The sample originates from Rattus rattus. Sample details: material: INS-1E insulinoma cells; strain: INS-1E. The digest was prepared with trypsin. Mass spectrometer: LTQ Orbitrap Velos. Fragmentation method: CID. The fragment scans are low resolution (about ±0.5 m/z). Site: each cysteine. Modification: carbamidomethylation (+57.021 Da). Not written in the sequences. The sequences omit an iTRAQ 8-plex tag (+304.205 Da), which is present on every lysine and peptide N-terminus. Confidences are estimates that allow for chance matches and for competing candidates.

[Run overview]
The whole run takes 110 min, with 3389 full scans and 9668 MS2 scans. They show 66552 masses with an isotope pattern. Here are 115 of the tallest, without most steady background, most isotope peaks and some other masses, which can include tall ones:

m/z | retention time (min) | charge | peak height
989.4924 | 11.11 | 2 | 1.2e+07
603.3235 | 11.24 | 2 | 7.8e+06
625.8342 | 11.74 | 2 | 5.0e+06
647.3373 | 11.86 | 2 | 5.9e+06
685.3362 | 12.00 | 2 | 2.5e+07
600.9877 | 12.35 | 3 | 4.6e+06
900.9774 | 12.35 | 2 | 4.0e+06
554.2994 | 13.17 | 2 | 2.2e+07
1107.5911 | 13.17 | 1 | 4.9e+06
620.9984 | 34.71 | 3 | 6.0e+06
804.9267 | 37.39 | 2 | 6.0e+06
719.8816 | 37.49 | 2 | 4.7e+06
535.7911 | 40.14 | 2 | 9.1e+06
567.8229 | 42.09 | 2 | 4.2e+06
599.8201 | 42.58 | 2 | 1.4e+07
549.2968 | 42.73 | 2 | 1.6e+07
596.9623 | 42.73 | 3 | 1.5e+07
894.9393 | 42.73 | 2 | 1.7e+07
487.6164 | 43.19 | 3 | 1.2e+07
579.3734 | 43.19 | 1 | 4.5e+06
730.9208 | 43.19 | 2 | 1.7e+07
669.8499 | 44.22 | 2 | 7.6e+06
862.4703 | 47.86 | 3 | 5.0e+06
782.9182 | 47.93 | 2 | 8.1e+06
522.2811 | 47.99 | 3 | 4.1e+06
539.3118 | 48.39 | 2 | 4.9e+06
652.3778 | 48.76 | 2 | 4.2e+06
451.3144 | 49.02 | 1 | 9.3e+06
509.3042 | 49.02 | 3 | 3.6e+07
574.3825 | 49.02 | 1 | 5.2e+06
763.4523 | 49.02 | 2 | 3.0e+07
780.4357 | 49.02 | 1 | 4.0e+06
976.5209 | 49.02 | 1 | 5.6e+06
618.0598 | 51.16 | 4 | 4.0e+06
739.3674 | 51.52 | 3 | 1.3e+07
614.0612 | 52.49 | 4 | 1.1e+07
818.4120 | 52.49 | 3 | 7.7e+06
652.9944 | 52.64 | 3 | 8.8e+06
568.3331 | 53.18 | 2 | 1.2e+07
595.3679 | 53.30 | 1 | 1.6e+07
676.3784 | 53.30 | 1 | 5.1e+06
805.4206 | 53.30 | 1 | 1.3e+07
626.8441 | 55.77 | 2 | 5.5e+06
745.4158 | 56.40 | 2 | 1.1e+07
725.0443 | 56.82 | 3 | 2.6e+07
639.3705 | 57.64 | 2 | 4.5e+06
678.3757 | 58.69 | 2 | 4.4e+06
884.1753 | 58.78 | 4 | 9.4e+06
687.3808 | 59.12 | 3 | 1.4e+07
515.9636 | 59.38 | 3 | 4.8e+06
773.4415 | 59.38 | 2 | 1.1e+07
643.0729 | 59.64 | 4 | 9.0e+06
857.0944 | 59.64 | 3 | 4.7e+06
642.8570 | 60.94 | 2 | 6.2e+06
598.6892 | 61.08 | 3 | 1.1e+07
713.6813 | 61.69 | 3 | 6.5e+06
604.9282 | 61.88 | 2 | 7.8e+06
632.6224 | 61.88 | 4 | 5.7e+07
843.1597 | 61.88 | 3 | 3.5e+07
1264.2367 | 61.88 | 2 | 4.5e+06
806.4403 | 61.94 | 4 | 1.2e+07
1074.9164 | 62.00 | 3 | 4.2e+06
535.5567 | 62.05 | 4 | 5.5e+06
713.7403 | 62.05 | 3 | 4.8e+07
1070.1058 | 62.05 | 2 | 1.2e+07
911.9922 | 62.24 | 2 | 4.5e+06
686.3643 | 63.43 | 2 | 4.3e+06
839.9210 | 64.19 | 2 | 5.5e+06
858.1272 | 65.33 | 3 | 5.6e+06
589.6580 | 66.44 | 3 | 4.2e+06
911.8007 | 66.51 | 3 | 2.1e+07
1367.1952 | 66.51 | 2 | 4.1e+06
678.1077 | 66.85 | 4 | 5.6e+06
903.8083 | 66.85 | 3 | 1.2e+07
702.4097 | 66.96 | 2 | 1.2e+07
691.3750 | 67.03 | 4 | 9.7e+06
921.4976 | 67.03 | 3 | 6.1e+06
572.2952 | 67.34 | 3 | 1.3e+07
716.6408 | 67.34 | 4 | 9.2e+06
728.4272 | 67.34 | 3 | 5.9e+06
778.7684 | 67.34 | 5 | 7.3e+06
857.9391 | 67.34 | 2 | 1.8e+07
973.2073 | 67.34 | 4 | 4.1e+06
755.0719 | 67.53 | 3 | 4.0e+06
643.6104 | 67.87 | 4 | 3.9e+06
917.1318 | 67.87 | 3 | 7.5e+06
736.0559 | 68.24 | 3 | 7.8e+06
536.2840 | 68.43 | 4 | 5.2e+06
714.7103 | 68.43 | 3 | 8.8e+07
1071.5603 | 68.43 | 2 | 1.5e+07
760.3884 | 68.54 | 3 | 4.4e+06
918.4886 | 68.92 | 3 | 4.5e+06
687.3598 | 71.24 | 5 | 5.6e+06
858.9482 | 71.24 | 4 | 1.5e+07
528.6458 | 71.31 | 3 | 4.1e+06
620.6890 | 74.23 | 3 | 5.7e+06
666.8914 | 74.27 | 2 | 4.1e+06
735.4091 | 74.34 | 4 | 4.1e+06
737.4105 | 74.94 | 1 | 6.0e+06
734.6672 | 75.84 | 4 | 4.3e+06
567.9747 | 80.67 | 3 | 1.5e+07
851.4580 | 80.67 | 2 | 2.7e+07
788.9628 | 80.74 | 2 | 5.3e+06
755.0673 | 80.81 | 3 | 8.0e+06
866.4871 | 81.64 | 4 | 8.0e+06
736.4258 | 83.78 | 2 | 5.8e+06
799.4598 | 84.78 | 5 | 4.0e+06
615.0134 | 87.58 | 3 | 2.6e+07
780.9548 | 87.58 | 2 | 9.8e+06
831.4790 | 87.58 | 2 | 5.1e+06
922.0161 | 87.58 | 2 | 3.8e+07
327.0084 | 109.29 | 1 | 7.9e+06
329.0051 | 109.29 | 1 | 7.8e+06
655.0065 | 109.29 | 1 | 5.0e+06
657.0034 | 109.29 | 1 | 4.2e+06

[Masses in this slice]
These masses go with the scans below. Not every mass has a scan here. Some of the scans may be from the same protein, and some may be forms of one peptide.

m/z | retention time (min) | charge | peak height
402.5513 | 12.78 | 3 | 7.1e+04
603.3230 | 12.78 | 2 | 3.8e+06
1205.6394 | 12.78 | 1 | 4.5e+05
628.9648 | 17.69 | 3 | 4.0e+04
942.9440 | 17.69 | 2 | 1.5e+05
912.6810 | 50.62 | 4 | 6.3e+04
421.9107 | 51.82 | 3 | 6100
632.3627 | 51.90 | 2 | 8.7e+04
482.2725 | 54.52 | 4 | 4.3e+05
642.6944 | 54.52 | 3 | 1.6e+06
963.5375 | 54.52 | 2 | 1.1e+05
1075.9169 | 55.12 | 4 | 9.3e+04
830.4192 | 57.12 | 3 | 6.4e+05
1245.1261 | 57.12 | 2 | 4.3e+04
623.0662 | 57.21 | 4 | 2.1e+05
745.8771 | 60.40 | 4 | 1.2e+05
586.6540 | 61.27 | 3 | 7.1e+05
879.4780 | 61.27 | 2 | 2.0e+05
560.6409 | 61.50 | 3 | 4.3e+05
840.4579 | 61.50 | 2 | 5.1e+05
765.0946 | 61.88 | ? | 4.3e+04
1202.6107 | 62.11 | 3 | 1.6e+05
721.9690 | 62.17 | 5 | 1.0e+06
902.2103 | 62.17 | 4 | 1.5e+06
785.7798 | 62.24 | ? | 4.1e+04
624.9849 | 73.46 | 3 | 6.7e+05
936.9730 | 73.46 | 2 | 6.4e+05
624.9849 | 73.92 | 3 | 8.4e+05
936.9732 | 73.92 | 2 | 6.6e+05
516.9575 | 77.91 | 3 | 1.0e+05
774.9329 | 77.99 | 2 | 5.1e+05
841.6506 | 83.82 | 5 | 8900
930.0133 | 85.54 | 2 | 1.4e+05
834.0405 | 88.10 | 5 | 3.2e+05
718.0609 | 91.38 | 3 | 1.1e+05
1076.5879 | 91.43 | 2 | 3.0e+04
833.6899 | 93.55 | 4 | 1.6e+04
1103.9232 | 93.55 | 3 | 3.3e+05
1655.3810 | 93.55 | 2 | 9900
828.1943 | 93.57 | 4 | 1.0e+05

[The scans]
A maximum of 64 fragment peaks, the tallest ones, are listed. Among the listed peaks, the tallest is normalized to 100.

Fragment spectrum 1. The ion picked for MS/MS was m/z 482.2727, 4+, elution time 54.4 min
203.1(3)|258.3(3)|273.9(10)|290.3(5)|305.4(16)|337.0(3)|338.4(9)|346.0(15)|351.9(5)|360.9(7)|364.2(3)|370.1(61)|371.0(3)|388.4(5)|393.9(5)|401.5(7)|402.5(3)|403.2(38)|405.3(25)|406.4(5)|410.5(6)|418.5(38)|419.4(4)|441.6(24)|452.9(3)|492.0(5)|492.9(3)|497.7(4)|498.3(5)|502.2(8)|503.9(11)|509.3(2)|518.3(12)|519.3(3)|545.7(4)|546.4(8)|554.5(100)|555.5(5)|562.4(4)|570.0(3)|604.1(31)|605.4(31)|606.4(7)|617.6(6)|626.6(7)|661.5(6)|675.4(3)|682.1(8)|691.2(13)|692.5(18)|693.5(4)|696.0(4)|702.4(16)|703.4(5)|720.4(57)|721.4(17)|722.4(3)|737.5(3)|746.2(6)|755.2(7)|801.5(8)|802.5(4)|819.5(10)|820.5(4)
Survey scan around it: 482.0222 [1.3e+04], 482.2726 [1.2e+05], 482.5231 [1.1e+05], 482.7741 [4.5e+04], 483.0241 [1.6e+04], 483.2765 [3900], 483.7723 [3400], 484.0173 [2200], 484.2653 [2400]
Proposed peptides:
#1 IQEKVDSIDDR (0.99)
Ions assigned:
b4++: 554.5
y6: 720.4
b1: 418.5
b5++: 604.1
y5: 605.4
y3: 405.3
y6 iso1: 721.4
y6-H2O: 702.4
y9++: 691.2
y4: 518.3
y10+++: 503.9
b2++: 273.9
y7: 819.5
b3++: 338.4
y9-H2O++: 682.1
b2: 546.4
y10++: 755.2
y6++: 360.9
y5 iso1: 606.4
b6++: 661.5
y7++: 410.5
y6-H2O iso1: 703.4
y2: 290.3
y3 iso1: 406.4
b1 iso1: 419.4
y7 iso1: 820.5
y4 iso1: 519.3
b3: 675.4

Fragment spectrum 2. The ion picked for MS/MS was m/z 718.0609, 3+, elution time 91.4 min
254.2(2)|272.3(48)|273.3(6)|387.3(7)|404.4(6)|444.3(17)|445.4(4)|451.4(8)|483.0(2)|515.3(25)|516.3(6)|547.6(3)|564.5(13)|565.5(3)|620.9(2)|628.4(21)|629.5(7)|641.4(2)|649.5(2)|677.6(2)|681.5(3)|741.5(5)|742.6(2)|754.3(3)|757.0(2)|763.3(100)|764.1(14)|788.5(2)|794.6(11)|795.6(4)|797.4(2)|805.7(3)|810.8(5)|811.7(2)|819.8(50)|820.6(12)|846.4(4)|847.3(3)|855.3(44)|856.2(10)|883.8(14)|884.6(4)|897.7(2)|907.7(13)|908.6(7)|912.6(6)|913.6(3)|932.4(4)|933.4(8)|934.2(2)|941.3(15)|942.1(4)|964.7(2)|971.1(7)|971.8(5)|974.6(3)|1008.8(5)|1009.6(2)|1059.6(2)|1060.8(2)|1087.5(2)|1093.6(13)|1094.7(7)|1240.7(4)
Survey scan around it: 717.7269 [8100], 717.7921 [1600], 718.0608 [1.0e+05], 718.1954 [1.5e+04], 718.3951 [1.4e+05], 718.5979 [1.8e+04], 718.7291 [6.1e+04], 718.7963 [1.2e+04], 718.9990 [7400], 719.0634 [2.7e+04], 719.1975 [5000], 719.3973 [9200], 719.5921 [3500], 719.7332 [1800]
Proposed peptides:
#1 VGGYILGEFGNLIAGDPR (0.99)
Ions assigned:
b12++: 763.3
b13++: 819.8
y2: 272.3
b14++: 855.3
y5: 515.3
y6: 628.4
y4: 444.3
b16++: 941.3
b15++: 883.8
b6: 907.7
b8: 1093.6
b5: 794.6
y6 iso1: 629.5
y3: 387.3
b8 iso1: 1094.7
b6 iso1: 908.6
b1: 404.4
y5 iso1: 516.3
y9: 912.6
y7: 741.5
b5 iso1: 795.6
b9: 1240.7
y4 iso1: 445.4
y9 iso1: 913.6
b4: 681.5
b7: 964.7
b10++: 649.5
y10: 1059.6
y2-H2O: 254.2
y7 iso1: 742.6

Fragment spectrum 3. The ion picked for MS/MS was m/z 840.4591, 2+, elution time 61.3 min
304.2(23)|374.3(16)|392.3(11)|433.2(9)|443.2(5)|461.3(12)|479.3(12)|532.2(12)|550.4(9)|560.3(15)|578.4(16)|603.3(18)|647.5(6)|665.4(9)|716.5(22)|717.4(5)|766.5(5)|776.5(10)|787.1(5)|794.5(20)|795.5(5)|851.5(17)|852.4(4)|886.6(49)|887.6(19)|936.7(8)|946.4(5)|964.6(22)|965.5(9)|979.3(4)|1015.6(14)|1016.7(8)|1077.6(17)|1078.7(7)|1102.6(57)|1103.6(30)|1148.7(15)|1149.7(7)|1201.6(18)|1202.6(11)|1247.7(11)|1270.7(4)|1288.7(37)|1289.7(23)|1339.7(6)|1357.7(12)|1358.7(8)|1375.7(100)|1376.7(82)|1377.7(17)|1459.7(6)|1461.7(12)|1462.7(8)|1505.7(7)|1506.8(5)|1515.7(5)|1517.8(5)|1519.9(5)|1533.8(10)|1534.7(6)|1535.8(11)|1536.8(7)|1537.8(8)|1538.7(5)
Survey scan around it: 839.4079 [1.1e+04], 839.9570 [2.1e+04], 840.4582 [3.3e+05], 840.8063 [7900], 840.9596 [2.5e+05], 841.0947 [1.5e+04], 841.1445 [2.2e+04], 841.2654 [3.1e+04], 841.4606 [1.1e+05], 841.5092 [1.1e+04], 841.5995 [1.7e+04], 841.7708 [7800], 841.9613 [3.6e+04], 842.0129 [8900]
Proposed peptides:
#1 SSVSEGILAVEER (0.99)
Ions assigned:
y10: 1102.6
y8: 886.6
y12: 1288.7
y10 iso1: 1103.6
y2: 304.2
y12 iso1: 1289.7
b7: 964.6
y6: 716.5
b5: 794.5
y8 iso1: 887.6
y11: 1201.6
y5: 603.3
b6: 851.5
b8: 1077.6
b3: 578.4
b9: 1148.7
b3-H2O: 560.3
y9: 1015.6
b2-H2O: 461.3
b2: 479.3
y4: 532.2
b10: 1247.7
y11 iso1: 1202.6
b1: 392.3
b5-H2O: 776.5
b7 iso1: 965.5
a3: 550.4
y3: 433.2
b4: 665.4
y9 iso1: 1016.7
b12: 1505.7
b8 iso1: 1078.7
b9 iso1: 1149.7
b4-H2O: 647.5
b5 iso1: 795.5
b12 iso1: 1506.8
y6 iso1: 717.4
a5: 766.5
b7-H2O: 946.4
b6 iso1: 852.4
y12-H2O: 1270.7

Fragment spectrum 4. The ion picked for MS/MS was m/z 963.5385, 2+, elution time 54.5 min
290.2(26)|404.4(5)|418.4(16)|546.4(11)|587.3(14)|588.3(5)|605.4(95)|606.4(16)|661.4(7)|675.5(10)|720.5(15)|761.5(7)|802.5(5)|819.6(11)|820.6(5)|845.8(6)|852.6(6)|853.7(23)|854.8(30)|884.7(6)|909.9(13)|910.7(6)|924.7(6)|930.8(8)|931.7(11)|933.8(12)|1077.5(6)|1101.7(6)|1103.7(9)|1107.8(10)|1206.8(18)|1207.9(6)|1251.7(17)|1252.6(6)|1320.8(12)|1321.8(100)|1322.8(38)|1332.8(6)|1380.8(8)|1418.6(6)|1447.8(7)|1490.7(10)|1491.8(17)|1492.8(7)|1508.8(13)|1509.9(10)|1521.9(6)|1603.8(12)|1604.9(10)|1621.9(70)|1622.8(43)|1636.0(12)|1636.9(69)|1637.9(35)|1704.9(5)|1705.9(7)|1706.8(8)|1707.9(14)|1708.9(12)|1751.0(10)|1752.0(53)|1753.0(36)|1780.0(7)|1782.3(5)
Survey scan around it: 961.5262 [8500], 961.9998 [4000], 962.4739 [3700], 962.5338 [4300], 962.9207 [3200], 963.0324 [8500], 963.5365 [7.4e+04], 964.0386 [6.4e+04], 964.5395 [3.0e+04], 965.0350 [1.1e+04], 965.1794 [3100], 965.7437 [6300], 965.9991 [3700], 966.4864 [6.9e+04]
The same neutral mass as scan 1, in a different charge state and at about the same time. Shared peaks include that scan's b1, b2, b3, b6++, y2, y5, y6 and y7.
Proposed peptides:
#1 IQEKVDSIDDR (0.99)
Ions assigned:
b6: 1321.8
y5: 605.4
b9: 1636.9
b10: 1752.0
b6 iso1: 1322.8
b10 iso1: 1753.0
b9 iso1: 1637.9
y2: 290.2
b5: 1206.8
y8: 1251.7
y10-NH3: 1491.8
y5 iso1: 606.4
b1: 418.4
y6: 720.5
y5-H2O: 587.3
y10: 1508.8
y7: 819.6
b2: 546.4
b4: 1107.8
y10-H2O: 1490.7
b3: 675.5
y10 iso1: 1509.9
y9: 1380.8
y10-NH3 iso1: 1492.8
b8++: 761.5
b6++: 661.4
y8 iso1: 1252.6
b8: 1521.9
b5 iso1: 1207.9
y7-NH3: 802.5
y7 iso1: 820.6

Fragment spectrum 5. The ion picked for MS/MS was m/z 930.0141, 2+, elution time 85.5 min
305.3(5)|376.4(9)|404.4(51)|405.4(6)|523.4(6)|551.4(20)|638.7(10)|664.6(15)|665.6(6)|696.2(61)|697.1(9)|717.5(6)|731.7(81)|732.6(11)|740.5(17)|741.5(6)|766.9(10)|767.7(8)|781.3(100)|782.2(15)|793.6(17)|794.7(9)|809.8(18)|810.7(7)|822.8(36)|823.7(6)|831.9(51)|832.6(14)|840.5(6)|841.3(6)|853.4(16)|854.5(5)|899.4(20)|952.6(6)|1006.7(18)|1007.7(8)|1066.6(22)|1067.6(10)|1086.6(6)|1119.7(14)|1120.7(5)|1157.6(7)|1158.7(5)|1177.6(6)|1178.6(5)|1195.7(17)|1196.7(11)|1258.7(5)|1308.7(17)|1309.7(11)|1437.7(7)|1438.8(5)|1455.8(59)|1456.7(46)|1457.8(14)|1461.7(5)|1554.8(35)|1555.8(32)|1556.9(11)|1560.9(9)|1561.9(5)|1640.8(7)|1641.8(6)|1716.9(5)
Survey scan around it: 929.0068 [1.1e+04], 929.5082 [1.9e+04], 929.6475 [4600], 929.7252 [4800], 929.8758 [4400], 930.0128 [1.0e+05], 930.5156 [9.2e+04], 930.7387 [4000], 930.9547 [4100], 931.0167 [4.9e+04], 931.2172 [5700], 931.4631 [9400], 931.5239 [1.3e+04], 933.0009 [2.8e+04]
Proposed peptides: none found

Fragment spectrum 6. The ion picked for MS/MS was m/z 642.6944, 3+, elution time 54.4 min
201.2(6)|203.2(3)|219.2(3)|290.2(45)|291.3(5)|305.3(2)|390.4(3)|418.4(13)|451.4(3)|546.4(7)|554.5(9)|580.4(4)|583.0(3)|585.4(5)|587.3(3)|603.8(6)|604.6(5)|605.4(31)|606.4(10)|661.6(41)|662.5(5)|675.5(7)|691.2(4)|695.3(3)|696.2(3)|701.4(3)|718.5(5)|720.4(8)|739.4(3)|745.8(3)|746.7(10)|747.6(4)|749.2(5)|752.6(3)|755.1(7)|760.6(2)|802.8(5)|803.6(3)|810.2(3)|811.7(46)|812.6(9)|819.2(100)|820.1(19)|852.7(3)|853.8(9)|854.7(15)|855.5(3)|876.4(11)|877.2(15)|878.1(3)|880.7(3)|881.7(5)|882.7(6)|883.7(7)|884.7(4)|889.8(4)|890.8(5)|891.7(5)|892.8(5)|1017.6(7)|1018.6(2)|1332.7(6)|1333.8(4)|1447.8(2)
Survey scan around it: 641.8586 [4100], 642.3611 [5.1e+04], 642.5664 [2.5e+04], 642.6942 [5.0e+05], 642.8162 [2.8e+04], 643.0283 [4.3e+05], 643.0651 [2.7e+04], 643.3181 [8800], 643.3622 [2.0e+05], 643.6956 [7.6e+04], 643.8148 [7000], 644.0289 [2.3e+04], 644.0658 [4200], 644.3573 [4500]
Same neutral mass as scan 1, at another charge and at about the same time. The peaks in common include scan 1's b4++, b5++, b6++, y2, y5, y6, y9++ and y10++.
Proposed peptides:
#1 IQEKVDSIDDR (0.99)
Ions assigned:
b9++: 819.2
y2: 290.2
b6++: 661.6
y5: 605.4
b1: 418.4
b10++: 876.4
y10-NH3++: 746.7
y5 iso1: 606.4
b4++: 554.5
y6: 720.4
y10++: 755.1
b3: 675.5
b2: 546.4
b5++: 603.8
y9++: 691.2
y3++: 203.2
a1: 390.4
y5-H2O: 587.3

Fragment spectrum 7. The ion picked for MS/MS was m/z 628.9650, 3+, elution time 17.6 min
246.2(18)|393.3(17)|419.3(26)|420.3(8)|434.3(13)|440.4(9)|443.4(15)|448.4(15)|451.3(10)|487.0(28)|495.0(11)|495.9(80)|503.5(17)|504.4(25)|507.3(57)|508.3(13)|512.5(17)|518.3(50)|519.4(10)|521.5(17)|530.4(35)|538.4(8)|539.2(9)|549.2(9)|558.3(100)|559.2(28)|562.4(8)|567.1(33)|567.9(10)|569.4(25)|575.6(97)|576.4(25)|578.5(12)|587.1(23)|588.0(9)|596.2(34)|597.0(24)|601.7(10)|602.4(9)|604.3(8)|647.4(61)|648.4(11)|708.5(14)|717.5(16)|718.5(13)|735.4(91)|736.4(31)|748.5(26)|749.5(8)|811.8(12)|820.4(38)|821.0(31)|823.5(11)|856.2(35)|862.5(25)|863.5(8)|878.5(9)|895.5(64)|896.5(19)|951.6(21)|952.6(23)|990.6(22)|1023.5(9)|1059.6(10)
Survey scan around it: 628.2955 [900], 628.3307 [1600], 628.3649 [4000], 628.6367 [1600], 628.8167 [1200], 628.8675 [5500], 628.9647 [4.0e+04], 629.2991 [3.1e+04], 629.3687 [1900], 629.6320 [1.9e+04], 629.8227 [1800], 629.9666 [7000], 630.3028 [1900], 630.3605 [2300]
Proposed peptides:
#1 NVETNQCLDNM[+15.9949]AR (0.99)
Ions assigned:
b7++: 575.6
y6: 735.4
b6++: 495.9
y7: 895.5
b3: 647.4
y4: 507.3
b2: 518.3
b11++: 820.4
b12++: 856.2
b7-H2O++: 567.1
y6 iso1: 736.4
b6-H2O++: 487.0
b1: 419.3
b4: 748.5
y9++: 569.4
b5: 862.5
b6: 990.6
y7 iso1: 896.5
y2: 246.2
y8++: 512.5
y3: 393.3
y7++: 448.4
y4 iso1: 508.3
b3 iso1: 648.4
b2 iso1: 519.4
y8: 1023.5
b1 iso1: 420.3
y5-H2O: 604.3
b5 iso1: 863.5
b4 iso1: 749.5

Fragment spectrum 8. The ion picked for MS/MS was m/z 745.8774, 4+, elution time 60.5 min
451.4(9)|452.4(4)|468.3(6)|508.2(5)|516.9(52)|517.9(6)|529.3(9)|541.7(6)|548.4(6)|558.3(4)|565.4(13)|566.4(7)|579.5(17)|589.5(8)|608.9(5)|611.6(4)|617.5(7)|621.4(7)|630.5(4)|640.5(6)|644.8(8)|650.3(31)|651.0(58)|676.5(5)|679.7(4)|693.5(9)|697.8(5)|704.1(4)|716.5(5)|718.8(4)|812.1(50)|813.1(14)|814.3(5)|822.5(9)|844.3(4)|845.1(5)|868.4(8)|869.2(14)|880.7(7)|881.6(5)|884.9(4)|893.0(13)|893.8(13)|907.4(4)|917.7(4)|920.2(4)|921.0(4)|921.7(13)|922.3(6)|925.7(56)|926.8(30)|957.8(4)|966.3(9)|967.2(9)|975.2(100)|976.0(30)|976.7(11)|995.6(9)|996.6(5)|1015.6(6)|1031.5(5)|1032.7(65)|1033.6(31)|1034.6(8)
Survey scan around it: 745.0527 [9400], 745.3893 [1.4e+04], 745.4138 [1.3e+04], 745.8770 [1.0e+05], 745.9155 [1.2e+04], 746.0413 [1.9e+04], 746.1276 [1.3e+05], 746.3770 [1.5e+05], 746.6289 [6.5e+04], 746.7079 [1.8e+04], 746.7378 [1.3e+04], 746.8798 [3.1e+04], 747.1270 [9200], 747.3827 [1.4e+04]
Proposed peptides:
#1 M[+15.9949]APHNEDTSGDFLNVPLEQNK (0.99)
Ions assigned:
b15++: 975.2
y6: 1032.7
b14++: 925.7
y6++: 516.9
b12++: 812.1
y6 iso1: 1033.6
y2: 565.4
y1: 451.4
y3: 693.5
y4: 822.5
b13++: 868.4
y6-NH3: 1015.6
y2-NH3: 548.4
y3-NH3: 676.5

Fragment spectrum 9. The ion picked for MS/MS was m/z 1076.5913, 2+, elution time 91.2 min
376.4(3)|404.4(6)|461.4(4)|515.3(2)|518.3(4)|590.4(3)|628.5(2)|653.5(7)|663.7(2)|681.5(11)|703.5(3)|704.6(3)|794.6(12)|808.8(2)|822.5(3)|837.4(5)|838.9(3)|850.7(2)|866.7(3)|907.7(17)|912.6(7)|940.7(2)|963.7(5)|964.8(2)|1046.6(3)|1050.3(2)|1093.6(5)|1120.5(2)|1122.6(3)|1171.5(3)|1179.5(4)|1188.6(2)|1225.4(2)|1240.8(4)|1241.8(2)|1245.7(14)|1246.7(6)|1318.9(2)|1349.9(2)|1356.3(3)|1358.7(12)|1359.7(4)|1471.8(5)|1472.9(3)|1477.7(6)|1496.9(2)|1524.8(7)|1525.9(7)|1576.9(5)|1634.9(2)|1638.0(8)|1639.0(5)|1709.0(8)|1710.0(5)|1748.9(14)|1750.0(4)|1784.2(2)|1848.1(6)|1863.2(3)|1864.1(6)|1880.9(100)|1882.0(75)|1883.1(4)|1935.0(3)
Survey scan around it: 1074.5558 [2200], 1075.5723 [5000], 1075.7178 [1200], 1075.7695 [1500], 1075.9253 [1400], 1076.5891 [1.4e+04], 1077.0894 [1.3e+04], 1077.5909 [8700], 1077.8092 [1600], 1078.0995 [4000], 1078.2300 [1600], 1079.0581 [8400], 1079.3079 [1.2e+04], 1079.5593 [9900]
The same neutral mass as scan 2, in a different charge state and at about the same time. The peaks in common include that scan's b4, b5, b6, b8, b9, y5, y6 and y9.
Proposed peptides:
#1 VGGYILGEFGNLIAGDPR (0.99)
Ions assigned:
b16: 1880.9
b16 iso1: 1882.0
b6: 907.7
y17: 1748.9
y12: 1245.7
b5: 794.6
y13: 1358.7
b4: 681.5
b14: 1709.0
b13: 1638.0
y9: 912.6
b12: 1524.8
b12 iso1: 1525.9
a4: 653.5
b1: 404.4
y12 iso1: 1246.7
b16-NH3: 1864.1
b14 iso1: 1710.0
y14: 1471.8
b13 iso1: 1639.0
b8: 1093.6
y17 iso1: 1750.0
b9: 1240.8
y13 iso1: 1359.7
b2: 461.4
b3: 518.3
a1: 376.4
b16-H2O: 1863.2
y14 iso1: 1472.9
y11-NH3: 1171.5
y6: 628.5
y15: 1634.9
a12: 1496.9
y5: 515.3
b9 iso1: 1241.8
y11: 1188.6

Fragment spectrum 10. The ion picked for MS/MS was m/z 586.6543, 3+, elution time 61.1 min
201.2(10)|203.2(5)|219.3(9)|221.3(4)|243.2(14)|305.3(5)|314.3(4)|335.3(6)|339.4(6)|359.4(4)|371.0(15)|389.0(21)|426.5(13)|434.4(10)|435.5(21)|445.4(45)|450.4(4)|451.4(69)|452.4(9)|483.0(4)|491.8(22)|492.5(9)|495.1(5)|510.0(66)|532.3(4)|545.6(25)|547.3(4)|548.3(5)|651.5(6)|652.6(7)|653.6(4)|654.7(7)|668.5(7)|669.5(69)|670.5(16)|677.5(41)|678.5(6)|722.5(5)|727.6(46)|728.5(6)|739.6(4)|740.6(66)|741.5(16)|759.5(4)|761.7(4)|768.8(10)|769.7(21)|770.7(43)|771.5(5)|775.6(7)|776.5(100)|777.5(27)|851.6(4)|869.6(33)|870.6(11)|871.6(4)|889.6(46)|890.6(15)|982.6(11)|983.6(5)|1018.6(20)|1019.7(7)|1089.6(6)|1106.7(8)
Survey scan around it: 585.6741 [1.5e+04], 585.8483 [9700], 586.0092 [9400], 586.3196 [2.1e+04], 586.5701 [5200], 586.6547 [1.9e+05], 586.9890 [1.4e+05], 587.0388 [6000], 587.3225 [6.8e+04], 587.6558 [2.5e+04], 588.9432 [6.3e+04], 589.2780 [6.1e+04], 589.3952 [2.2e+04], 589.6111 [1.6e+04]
Proposed peptides:
#1 ENEVLEAW[+31.9898]K (0.90)
Ions assigned:
b4: 776.5
y1: 451.4
y2: 669.5
y3: 740.6
b6++: 510.0
b5: 889.6
b5++: 445.4
b3: 677.5
y4: 869.6
b4 iso1: 777.5
b7++: 545.6
y5++: 491.8
y4++: 435.5
b4++: 389.0
b6: 1018.6
y2 iso1: 670.5
y3 iso1: 741.5
b5 iso1: 890.6
y3++: 371.0
y4-H2O++: 426.5
y4 iso1: 870.6
y5: 982.6
b1: 434.4
y1 iso1: 452.4
b6 iso1: 1019.7
b3 iso1: 678.5
y2-H2O: 651.5
b7: 1089.6
y2++: 335.3
b2: 548.3
y5 iso1: 983.6
y3-H2O: 722.5
y4-H2O: 851.6
y5-H2O++: 483.0

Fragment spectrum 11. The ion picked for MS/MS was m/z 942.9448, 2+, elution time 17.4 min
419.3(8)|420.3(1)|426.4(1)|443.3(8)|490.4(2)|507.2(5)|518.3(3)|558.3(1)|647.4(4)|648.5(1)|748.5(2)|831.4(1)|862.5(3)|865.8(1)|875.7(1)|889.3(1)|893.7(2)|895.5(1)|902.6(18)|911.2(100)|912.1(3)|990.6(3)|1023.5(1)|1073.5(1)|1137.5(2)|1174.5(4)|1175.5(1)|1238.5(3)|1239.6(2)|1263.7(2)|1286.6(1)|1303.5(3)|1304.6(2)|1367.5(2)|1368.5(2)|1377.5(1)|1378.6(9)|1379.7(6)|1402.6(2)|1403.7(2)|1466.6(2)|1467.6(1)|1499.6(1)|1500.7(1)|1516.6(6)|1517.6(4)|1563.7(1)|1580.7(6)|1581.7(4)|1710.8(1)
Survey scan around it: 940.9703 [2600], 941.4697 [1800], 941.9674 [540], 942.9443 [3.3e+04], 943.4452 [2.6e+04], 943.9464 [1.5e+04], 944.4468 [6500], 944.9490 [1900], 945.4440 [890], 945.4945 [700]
The same neutral mass as scan 7, in a different charge state and at about the same time. Recurring here: that scan's b1, b2, b3, b5, b6 and y4.
Proposed peptides:
#1 NVETNQCLDNM[+15.9949]AR (0.99)
Ions assigned:
b9: 1378.6
b1: 419.3
b9 iso1: 1379.7
y4: 507.2
b3: 647.4
y10: 1238.5
b2: 518.3
b5: 862.5
b6: 990.6
y11: 1367.5
a2: 490.4
y10 iso1: 1239.6
y12: 1466.6
y11 iso1: 1368.5
y12 iso1: 1467.6
b1 iso1: 420.3
b3 iso1: 648.5
b12: 1710.8

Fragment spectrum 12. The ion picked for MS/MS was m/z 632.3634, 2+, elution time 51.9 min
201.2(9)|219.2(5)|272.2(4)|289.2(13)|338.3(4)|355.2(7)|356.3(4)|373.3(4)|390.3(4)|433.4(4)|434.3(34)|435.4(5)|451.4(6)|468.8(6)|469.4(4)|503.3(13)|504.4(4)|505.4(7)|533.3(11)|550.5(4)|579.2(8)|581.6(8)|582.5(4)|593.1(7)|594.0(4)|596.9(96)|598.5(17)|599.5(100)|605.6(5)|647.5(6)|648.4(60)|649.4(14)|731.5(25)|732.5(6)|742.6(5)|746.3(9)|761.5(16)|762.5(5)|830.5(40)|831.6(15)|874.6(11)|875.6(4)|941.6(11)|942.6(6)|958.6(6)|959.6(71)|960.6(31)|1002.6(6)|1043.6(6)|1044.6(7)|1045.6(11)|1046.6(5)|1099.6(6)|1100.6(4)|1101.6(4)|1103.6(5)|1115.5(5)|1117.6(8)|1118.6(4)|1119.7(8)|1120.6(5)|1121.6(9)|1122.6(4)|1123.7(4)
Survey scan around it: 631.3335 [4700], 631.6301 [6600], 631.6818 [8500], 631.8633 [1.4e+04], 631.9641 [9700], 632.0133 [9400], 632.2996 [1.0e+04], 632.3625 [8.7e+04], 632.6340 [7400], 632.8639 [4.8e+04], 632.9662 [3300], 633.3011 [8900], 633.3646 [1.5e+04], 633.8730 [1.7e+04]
Proposed peptides:
#1 EVDLLQSR (0.99)
Ions assigned:
b3: 648.4
y7: 830.5
b1: 434.3
y6: 731.5
b4: 761.5
y7 iso1: 831.6
b3 iso1: 649.4
y4: 503.3
b5: 874.6
b2: 533.3
a2: 505.4
y6 iso1: 732.5
b6: 1002.6
b1 iso1: 435.4
b4 iso1: 762.5
y3-NH3: 373.3
y4 iso1: 504.4
y3: 390.3
b5 iso1: 875.6

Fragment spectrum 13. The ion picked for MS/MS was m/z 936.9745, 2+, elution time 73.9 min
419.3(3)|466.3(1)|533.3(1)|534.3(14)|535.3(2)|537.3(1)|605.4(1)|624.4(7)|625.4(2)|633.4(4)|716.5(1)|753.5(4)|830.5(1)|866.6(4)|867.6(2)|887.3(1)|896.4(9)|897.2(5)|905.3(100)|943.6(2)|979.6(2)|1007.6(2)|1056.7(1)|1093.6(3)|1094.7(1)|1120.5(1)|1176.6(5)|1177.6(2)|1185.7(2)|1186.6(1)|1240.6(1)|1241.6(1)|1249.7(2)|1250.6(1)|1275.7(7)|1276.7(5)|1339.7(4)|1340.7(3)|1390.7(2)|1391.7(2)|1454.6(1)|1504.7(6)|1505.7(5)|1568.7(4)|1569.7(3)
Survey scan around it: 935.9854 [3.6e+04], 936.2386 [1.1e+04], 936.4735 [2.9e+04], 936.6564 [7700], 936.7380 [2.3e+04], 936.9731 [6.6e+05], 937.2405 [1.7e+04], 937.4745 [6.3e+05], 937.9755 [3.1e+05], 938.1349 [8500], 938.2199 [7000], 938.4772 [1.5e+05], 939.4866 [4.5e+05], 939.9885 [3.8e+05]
Proposed peptides:
#1 NDVM[+15.9949]NLLESAGFSR (0.99)
Ions assigned:
b2: 534.3
y6: 624.4
y12: 1339.7
b3: 633.4
y7: 753.5
b1: 419.3
y12 iso1: 1340.7
y10: 1093.6
b10-NH3: 1390.7
b8: 1249.7
b2 iso1: 535.3
y6 iso1: 625.4
b6: 1007.6
b10-NH3 iso1: 1391.7
y4: 466.3
b8 iso1: 1250.6
y5: 537.3
a3: 605.4
y10 iso1: 1094.7

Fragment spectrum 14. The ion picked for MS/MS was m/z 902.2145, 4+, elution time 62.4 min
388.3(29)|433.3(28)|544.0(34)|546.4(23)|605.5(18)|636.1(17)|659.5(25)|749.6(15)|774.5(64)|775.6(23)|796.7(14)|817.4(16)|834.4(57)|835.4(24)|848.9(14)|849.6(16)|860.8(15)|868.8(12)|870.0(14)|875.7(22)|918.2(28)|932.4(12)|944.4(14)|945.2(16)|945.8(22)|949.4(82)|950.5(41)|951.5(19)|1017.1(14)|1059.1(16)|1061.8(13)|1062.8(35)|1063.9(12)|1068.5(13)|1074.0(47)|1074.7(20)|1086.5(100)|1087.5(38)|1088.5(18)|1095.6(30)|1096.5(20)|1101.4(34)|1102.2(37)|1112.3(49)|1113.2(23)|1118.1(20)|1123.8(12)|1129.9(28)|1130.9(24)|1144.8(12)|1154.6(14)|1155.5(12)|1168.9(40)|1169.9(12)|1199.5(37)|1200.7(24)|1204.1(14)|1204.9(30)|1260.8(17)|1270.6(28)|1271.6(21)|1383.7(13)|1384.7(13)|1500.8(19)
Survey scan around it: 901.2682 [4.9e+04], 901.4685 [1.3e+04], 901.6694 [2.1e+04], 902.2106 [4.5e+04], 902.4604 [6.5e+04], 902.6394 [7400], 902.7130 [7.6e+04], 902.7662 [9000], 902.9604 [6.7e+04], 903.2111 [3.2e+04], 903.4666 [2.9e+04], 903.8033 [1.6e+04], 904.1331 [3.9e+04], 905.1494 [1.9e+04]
Proposed peptides:
#1 QLIDITGKNQDECVIALHDCNGDVNR (0.99)
Ions assigned:
y9: 1086.5
y8: 949.4
b4: 774.5
y7: 834.4
b14++: 1112.3
b23+++: 1074.0
y8 iso1: 950.5
b15++: 1168.9
y9 iso1: 1087.5
y10: 1199.5
b13++: 1062.8
y9++: 544.0
y3: 388.3
b11++: 918.2
b1: 433.3
y11: 1270.6
b3: 659.5
y10 iso1: 1200.7
y7 iso1: 835.4
b2: 546.4
b4 iso1: 775.6
y11 iso1: 1271.6
b17++: 1260.8
y11++: 636.1
y22+++: 945.2
b10++: 860.8
b16++: 1204.1
b9++: 796.7
y12: 1383.7
y9-H2O: 1068.5
y12 iso1: 1384.7
y8-NH3: 932.4

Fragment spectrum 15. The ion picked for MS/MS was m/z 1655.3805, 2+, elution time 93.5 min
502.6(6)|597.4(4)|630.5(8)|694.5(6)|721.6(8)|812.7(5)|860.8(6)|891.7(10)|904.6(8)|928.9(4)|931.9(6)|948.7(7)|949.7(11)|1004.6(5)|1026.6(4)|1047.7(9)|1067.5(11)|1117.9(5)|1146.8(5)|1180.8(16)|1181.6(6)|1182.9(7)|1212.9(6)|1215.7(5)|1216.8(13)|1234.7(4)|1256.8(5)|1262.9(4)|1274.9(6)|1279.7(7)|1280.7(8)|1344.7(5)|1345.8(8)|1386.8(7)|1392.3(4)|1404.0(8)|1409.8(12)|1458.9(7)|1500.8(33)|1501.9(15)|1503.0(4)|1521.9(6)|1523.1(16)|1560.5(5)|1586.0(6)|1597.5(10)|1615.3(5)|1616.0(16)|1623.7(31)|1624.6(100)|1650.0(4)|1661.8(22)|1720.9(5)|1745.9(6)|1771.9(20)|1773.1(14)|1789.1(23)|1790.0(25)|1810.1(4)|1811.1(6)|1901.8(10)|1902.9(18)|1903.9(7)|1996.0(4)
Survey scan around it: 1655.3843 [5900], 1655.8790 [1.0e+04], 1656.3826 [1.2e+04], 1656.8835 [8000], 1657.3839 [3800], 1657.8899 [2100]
Proposed peptides:
#1 LM[+15.9949]EPIYLVEIQCPEQVVGGIYGVLNR (0.99)
Ions assigned:
y14: 1500.8
y16 iso1: 1790.0
y16: 1789.1
y16-NH3: 1771.9
b7: 1180.8
y14 iso1: 1501.9
y16-NH3 iso1: 1773.1
b6: 1067.5
y8: 891.7
y10: 1047.7
b5: 904.6
y6: 721.6
y13: 1404.0
y13-NH3: 1386.8
b8: 1279.7
y9: 948.7
y12: 1274.9
b3: 694.5
b7 iso1: 1181.6
b10: 1521.9
b12 iso1: 1811.1
y12-H2O: 1256.8
y11: 1146.8
b12: 1810.1
b11: 1650.0

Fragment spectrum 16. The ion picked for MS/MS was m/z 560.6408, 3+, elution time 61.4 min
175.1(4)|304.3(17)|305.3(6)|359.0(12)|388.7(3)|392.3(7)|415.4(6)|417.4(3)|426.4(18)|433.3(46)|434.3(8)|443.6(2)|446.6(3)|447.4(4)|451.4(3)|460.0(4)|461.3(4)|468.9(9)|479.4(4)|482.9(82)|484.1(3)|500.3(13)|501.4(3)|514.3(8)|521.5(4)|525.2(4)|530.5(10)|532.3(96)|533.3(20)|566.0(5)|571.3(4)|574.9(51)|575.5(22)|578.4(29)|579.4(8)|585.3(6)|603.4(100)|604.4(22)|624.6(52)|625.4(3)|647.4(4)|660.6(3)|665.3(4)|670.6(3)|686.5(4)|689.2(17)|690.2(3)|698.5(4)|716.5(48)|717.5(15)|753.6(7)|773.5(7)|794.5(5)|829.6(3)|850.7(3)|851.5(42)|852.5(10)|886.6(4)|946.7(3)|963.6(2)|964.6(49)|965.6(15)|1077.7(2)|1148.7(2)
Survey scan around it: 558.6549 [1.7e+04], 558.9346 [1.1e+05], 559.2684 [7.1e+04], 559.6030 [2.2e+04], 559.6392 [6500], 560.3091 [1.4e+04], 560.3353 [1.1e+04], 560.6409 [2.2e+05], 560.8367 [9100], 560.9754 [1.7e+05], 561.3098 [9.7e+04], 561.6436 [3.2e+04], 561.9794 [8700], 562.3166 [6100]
The same neutral mass as scan 3, in a different charge state and at about the same time. The peaks in common include that scan's b8, b9, y2, y3, y4, y5, y6 and y8.
Proposed peptides:
#1 SSVSEGILAVEER (0.99)
Ions assigned:
y5: 603.4
y4: 532.3
b7++: 482.9
b10++: 624.6
b9++: 574.9
b7: 964.6
y6: 716.5
y3: 433.3
b6: 851.5
b3: 578.4
y5 iso1: 604.4
y4 iso1: 533.3
b6++: 426.4
b11++: 689.2
y2: 304.3
y6 iso1: 717.5
b7 iso1: 965.6
y6++: 359.0
b6 iso1: 852.5
b8-H2O++: 530.5
b3 iso1: 579.4
y4-H2O: 514.3
y3 iso1: 434.3
b1: 392.3
b12++: 753.6
y5-H2O: 585.3
b5: 794.5
b9-H2O++: 566.0
b4-H2O: 647.4
b2: 479.4
y6-H2O: 698.5
b4: 665.3
y8: 886.6
y1: 175.1
b2-H2O: 461.3
b7-H2O: 946.7
y7: 829.6
b6-H2O++: 417.4
a2: 451.4
b8: 1077.7
b9: 1148.7

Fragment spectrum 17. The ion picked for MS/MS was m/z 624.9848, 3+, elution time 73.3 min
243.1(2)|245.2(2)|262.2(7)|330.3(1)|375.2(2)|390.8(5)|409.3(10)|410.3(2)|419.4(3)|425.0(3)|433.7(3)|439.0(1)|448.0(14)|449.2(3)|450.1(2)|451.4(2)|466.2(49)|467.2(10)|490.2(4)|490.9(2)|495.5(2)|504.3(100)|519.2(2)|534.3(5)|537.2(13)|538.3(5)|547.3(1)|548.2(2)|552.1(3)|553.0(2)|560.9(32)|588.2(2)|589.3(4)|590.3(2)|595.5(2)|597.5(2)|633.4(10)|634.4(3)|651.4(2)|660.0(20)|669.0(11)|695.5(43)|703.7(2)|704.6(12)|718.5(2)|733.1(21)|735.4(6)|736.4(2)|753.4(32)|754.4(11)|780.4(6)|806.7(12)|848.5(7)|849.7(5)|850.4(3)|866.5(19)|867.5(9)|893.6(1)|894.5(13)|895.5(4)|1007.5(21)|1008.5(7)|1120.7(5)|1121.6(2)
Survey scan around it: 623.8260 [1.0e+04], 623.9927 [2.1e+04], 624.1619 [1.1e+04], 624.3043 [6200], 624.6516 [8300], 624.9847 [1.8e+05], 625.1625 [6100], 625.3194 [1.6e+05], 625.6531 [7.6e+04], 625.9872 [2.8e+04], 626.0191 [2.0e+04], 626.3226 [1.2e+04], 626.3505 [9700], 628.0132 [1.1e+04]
The same neutral mass as scan 13, at another charge. Shared peaks include that scan's b1, b2, b3, b6, y4, y5 and y7.
Proposed peptides:
#1 NDVM[+15.9949]NLLESAGFSR (0.99)
Ions assigned:
b6++: 504.3
y4: 466.2
b10-H2O++: 695.5
y7: 753.4
b7++: 560.9
b11++: 733.1
b6: 1007.5
b9-H2O++: 660.0
y8: 866.5
b5++: 448.0
b5: 894.5
y5: 537.2
b10++: 704.6
b12++: 806.7
b9++: 669.0
y7 iso1: 754.4
y4 iso1: 467.2
y3: 409.3
b3: 633.4
y8 iso1: 867.5
y8-H2O: 848.5
b6 iso1: 1008.5
y2: 262.2
y7-H2O: 735.4
b4: 780.4
b2: 534.3
b7: 1120.7
y9++: 490.2
b5 iso1: 895.5
y8++: 433.7
b1: 419.4
b3 iso1: 634.4
y3 iso1: 410.3
b7 iso1: 1121.6

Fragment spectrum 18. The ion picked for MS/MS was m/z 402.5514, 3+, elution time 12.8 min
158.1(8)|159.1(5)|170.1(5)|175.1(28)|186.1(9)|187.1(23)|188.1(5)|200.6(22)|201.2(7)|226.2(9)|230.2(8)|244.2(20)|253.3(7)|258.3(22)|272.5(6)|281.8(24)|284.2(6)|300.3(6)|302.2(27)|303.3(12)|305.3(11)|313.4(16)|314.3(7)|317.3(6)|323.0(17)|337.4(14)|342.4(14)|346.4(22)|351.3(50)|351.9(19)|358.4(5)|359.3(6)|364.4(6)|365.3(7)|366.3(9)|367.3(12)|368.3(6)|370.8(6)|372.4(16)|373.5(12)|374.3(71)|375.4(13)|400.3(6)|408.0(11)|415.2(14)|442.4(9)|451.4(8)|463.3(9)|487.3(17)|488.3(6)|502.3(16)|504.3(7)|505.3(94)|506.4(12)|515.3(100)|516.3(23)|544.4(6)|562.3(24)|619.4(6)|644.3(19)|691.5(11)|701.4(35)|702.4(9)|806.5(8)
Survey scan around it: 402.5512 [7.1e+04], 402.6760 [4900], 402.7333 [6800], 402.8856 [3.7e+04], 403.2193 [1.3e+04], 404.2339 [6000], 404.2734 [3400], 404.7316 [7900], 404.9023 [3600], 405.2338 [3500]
Proposed peptides:
#1 SLGEDPQR (0.99)
Ions assigned:
y4: 515.3
b2: 505.3
y6++: 351.3
y6: 701.4
y1: 175.1
b3: 562.3
y3++: 200.6
y4++: 258.3
b4++: 346.4
y5: 644.3
b2-H2O: 487.3
y5++: 323.0
b4-H2O++: 337.4
b2 iso1: 506.4
y7++: 408.0
b4: 691.5
y6 iso1: 702.4
b5: 806.5
y1-NH3: 158.1
y3: 400.3
b3-H2O: 544.4
b2-H2O iso1: 488.3

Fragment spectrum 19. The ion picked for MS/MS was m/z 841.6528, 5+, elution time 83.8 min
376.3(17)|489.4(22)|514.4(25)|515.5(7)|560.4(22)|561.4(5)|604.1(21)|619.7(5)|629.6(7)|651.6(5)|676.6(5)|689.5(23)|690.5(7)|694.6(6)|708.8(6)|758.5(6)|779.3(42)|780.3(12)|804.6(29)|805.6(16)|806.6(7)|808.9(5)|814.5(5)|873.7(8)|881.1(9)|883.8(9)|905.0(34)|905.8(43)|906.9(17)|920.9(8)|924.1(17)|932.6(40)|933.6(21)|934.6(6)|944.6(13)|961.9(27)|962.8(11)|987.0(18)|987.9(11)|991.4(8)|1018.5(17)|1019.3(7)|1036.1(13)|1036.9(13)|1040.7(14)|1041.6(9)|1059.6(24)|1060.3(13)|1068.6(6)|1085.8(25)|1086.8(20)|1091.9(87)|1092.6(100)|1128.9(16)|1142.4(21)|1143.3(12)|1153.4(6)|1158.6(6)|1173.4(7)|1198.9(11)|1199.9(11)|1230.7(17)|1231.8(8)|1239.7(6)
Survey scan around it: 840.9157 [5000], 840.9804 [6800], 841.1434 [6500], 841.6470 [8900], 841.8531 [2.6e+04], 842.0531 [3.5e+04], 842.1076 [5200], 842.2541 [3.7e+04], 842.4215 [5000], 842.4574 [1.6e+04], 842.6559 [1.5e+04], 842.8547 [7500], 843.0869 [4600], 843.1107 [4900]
Proposed peptides:
#1 ALAEDQPGCELTRPEVVIIHDAVRPFVEEDILLR (0.99)
Ions assigned:
y28+++: 1091.9
y13++: 779.3
b6: 932.6
y15++: 905.0
b5: 804.6
b17++: 1085.8
y4: 514.4
b4: 689.5
b3: 560.4
b2: 489.4
b6 iso1: 933.6
b18++: 1142.4
y17++: 1018.5
b1: 376.3
y10: 1230.7
b5 iso1: 805.6
b16++: 1036.1
b19++: 1198.9
b21+++: 883.8
b13++: 873.7
y10 iso1: 1231.8
b4 iso1: 690.5
y5: 629.6
y4 iso1: 515.5
b8-H2O: 1068.6
y6: 758.5
b3 iso1: 561.4

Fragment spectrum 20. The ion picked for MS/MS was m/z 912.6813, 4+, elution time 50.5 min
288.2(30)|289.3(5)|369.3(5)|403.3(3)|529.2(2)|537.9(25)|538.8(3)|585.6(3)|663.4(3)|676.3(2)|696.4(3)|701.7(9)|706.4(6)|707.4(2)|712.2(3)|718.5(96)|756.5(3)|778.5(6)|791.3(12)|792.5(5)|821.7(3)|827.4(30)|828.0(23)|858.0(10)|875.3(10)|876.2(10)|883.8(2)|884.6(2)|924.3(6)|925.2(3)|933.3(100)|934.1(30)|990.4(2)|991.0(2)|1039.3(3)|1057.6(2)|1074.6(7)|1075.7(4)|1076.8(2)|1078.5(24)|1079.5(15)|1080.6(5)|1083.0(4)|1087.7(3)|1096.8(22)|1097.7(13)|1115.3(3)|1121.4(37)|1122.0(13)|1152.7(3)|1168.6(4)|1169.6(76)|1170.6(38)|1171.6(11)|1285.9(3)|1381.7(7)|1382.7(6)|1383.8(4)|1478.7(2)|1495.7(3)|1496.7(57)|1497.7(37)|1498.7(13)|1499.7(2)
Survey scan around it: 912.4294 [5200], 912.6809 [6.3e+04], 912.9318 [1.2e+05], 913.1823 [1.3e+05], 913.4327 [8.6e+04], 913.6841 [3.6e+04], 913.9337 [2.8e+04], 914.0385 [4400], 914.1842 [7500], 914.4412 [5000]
Proposed peptides: not identified

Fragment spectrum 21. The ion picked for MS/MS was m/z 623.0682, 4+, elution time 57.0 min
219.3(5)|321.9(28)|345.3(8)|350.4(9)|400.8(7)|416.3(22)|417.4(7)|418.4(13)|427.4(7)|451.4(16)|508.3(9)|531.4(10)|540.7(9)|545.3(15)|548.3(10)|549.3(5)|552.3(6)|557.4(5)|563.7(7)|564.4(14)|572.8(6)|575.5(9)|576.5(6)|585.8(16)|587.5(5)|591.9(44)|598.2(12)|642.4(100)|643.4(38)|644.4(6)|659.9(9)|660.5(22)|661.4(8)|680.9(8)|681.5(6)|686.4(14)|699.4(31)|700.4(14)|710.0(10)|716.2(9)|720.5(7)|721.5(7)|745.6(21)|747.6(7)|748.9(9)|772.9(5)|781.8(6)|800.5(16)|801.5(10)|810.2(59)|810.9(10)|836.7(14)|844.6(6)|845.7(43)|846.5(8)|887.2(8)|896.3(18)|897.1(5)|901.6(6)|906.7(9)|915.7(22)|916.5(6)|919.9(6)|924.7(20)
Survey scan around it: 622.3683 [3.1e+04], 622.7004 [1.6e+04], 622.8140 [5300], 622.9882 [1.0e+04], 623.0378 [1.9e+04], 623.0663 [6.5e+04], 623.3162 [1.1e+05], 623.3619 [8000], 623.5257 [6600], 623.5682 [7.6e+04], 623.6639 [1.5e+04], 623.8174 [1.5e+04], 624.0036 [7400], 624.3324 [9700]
Proposed peptides:
#1 LLESPYHSEEEATGPEAVAR (0.99)
Ions assigned:
y6: 642.4
b11++: 810.2
b12++: 845.7
y6 iso1: 643.4
y7: 699.4
y17++ or b14-H2O++: 915.7
y4: 416.3
b3: 660.5
b10++: 745.6
b14++: 924.7
b13++: 896.3
y8: 800.5
y5: 545.3
y7 iso1: 700.4
b1: 418.4
b2: 531.4
y8 iso1: 801.5
y7++: 350.4
b3 iso1: 661.4
y3: 345.3
b9++: 680.9
y8++: 400.8
b4: 747.6
y4 iso1: 417.4
b5: 844.6

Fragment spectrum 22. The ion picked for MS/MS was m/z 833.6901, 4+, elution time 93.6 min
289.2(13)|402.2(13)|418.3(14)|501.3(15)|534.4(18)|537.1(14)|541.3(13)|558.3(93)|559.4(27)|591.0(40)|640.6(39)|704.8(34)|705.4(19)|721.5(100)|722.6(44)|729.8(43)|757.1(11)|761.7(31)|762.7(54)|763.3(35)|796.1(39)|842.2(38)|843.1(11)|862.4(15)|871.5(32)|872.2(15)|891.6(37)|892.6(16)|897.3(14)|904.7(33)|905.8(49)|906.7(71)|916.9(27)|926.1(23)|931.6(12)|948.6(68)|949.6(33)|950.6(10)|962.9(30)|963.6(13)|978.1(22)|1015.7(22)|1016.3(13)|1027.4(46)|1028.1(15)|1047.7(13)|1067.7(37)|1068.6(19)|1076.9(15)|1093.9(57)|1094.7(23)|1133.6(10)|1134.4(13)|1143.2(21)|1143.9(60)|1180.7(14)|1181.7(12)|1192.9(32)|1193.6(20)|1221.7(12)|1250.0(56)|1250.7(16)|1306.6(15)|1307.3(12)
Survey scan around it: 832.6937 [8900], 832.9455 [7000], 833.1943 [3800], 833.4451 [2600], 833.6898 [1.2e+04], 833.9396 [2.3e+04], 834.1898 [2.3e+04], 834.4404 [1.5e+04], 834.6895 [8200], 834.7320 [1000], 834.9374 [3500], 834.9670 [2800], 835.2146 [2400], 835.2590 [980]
Compared with scan 15, this peptide measures about 21.98 Da heavier. Recurring here: that scan's b5, b6, b7, y6, y8, y9 and y10.
Proposed peptides:
#1 LM[+15.9949]EPIYLVEIQCPEQVVGGIYGVLNR and a sodium ion in place of a proton (+21.982 Da), position not fixed by the fragments (0.80)
#2 LMEP[+15.9949]IYLVEIQCPEQVVGGIYGVLNR with a sodium ion in place of a proton (+21.982 Da) (unlocalised) (0.10)
Same sequence; the site is what is uncertain.
Ions assigned, assuming the first:
y6: 721.5
y5: 558.3
y9: 948.6
b15++: 1093.9
b19++: 1250.0
y16++ or b12++: 905.8
y18++: 1027.4
y6 iso1: 722.6
y15++: 842.2
y8: 891.6
b6: 1067.7
y9 iso1: 949.6
b5: 904.7
b17++: 1192.9
y17++: 962.9
y5 iso1: 559.4
b16++: 1143.2
b6 iso1: 1068.6
y8 iso1: 892.6
y4: 501.3
y19++: 1076.9
b20++: 1306.6
b7: 1180.7
b1: 418.3
y2: 289.2
y10: 1047.7
y3: 402.2
y9-NH3: 931.6
b7 iso1: 1181.7

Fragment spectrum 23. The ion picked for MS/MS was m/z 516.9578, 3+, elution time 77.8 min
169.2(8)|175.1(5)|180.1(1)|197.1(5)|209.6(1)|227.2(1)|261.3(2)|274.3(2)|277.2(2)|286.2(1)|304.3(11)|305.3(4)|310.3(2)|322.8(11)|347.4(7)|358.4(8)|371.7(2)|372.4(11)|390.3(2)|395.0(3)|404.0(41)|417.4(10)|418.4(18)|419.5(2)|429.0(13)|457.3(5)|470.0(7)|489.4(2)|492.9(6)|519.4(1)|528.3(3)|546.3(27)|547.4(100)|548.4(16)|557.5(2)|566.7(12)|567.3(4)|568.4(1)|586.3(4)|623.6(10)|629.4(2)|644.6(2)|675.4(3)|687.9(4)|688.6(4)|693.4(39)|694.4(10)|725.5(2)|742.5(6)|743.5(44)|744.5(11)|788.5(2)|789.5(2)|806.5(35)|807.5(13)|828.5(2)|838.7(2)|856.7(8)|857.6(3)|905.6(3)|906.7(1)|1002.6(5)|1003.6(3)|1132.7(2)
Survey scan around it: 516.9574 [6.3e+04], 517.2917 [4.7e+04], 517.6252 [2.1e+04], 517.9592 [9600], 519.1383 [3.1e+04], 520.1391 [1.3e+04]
Proposed peptides:
#1 LEPVIM[+15.9949]ELER (0.99)
Ions assigned:
b2: 547.4
b4: 743.5
y6++: 404.0
y5: 693.4
y6: 806.5
y4: 546.3
b1: 418.4
b2 iso1: 548.4
b5++: 429.0
y6 iso1: 807.5
y9++ or b7++: 566.7
b4++: 372.4
y2: 304.3
b3++: 322.8
b4 iso1: 744.5
b8++: 623.6
y3: 417.4
y5 iso1: 694.4
b5: 856.7
y5++: 347.4
y8: 1002.6
y1: 175.1
b9++: 687.9
b5 iso1: 857.6
y7: 905.6
y5-H2O: 675.4
y4-H2O: 528.3
b4-H2O: 725.5
a1: 390.3
b3: 644.6
b1 iso1: 419.5
b5-H2O: 838.7
b7: 1132.7
y7 iso1: 906.7

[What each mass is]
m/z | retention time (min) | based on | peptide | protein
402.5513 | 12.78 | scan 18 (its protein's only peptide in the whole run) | SLGEDPQR | Gch1 (rests on one peptide)
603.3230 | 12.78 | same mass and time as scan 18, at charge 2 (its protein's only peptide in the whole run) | SLGEDPQR | Gch1 (rests on one peptide)
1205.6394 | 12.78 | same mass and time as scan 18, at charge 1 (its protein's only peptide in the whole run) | SLGEDPQR | Gch1 (rests on one peptide)
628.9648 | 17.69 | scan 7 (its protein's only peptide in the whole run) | NVETNQCLDNM[+15.9949]AR | Galnt1 (rests on one peptide)
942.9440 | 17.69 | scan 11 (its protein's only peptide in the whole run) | NVETNQCLDNM[+15.9949]AR | Galnt1 (rests on one peptide)
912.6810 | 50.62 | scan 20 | unknown | -
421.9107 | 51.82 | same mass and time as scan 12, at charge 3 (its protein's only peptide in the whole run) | EVDLLQSR | Tab3 (rests on one peptide)
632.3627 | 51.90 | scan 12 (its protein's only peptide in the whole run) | EVDLLQSR | Tab3 (rests on one peptide)
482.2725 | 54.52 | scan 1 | IQEKVDSIDDR | Sptbn1
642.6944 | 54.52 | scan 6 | IQEKVDSIDDR | Sptbn1
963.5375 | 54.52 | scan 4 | IQEKVDSIDDR | Sptbn1
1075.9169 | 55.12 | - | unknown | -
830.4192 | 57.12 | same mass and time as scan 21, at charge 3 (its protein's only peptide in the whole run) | LLESPYHSEEEATGPEAVAR | Selenoo (rests on one peptide)
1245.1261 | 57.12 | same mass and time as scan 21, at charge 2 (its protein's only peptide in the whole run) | LLESPYHSEEEATGPEAVAR | Selenoo (rests on one peptide)
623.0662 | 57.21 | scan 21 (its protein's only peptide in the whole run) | LLESPYHSEEEATGPEAVAR | Selenoo (rests on one peptide)
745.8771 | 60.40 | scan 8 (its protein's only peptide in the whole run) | M[+15.9949]APHNEDTSGDFLNVPLEQNK | Ofd1 (rests on one peptide)
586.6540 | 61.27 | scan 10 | ENEVLEAW[+31.9898]K | Sptbn1
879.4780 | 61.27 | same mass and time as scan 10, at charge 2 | ENEVLEAW[+31.9898]K | Sptbn1
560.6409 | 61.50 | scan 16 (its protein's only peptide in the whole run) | SSVSEGILAVEER | Cog2 (rests on one peptide)
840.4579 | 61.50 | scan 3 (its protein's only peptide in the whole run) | SSVSEGILAVEER | Cog2 (rests on one peptide)
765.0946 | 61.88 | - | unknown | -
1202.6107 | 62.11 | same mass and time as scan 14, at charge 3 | QLIDITGKNQDECVIALHDCNGDVNR | Ubap2l
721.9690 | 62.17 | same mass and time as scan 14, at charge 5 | QLIDITGKNQDECVIALHDCNGDVNR | Ubap2l
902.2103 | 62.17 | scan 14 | QLIDITGKNQDECVIALHDCNGDVNR | Ubap2l
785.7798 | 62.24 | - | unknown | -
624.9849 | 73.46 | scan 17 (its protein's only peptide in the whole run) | NDVM[+15.9949]NLLESAGFSR | Smc3 (rests on one peptide)
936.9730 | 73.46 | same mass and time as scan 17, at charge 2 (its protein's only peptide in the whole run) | NDVM[+15.9949]NLLESAGFSR | Smc3 (rests on one peptide)
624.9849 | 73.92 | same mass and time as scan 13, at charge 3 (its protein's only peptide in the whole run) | NDVM[+15.9949]NLLESAGFSR | Smc3 (rests on one peptide)
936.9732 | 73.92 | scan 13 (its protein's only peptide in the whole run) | NDVM[+15.9949]NLLESAGFSR | Smc3 (rests on one peptide)
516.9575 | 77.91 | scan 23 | LEPVIM[+15.9949]ELER | Pfkfb2 (or a close relative)
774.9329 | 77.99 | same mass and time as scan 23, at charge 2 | LEPVIM[+15.9949]ELER | Pfkfb2 (or a close relative)
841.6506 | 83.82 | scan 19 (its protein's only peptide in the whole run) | ALAEDQPGCELTRPEVVIIHDAVRPFVEEDILLR | Crppa (rests on one peptide)
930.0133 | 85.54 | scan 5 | unknown | -
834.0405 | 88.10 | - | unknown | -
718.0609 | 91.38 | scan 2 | VGGYILGEFGNLIAGDPR | Ap2a2
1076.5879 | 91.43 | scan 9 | VGGYILGEFGNLIAGDPR | Ap2a2
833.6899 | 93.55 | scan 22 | LM[+15.9949]EPIYLVEIQCPEQVVGGIYGVLNR with a sodium ion in place of a proton (+21.982 Da); the site is not settled (site uncertain) | Eef2
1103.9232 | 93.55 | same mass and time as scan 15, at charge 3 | LM[+15.9949]EPIYLVEIQCPEQVVGGIYGVLNR | Eef2
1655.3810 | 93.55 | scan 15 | LM[+15.9949]EPIYLVEIQCPEQVVGGIYGVLNR | Eef2
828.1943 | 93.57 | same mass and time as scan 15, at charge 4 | LM[+15.9949]EPIYLVEIQCPEQVVGGIYGVLNR | Eef2

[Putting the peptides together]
- Scans 1, 4, 6 and 10: 2 peptides of Spectrin beta chain (Sptbn1, A6JQC5, Rattus norvegicus). These scans cover residues 1246-1256 and 1886-1894 of its 2363 residues.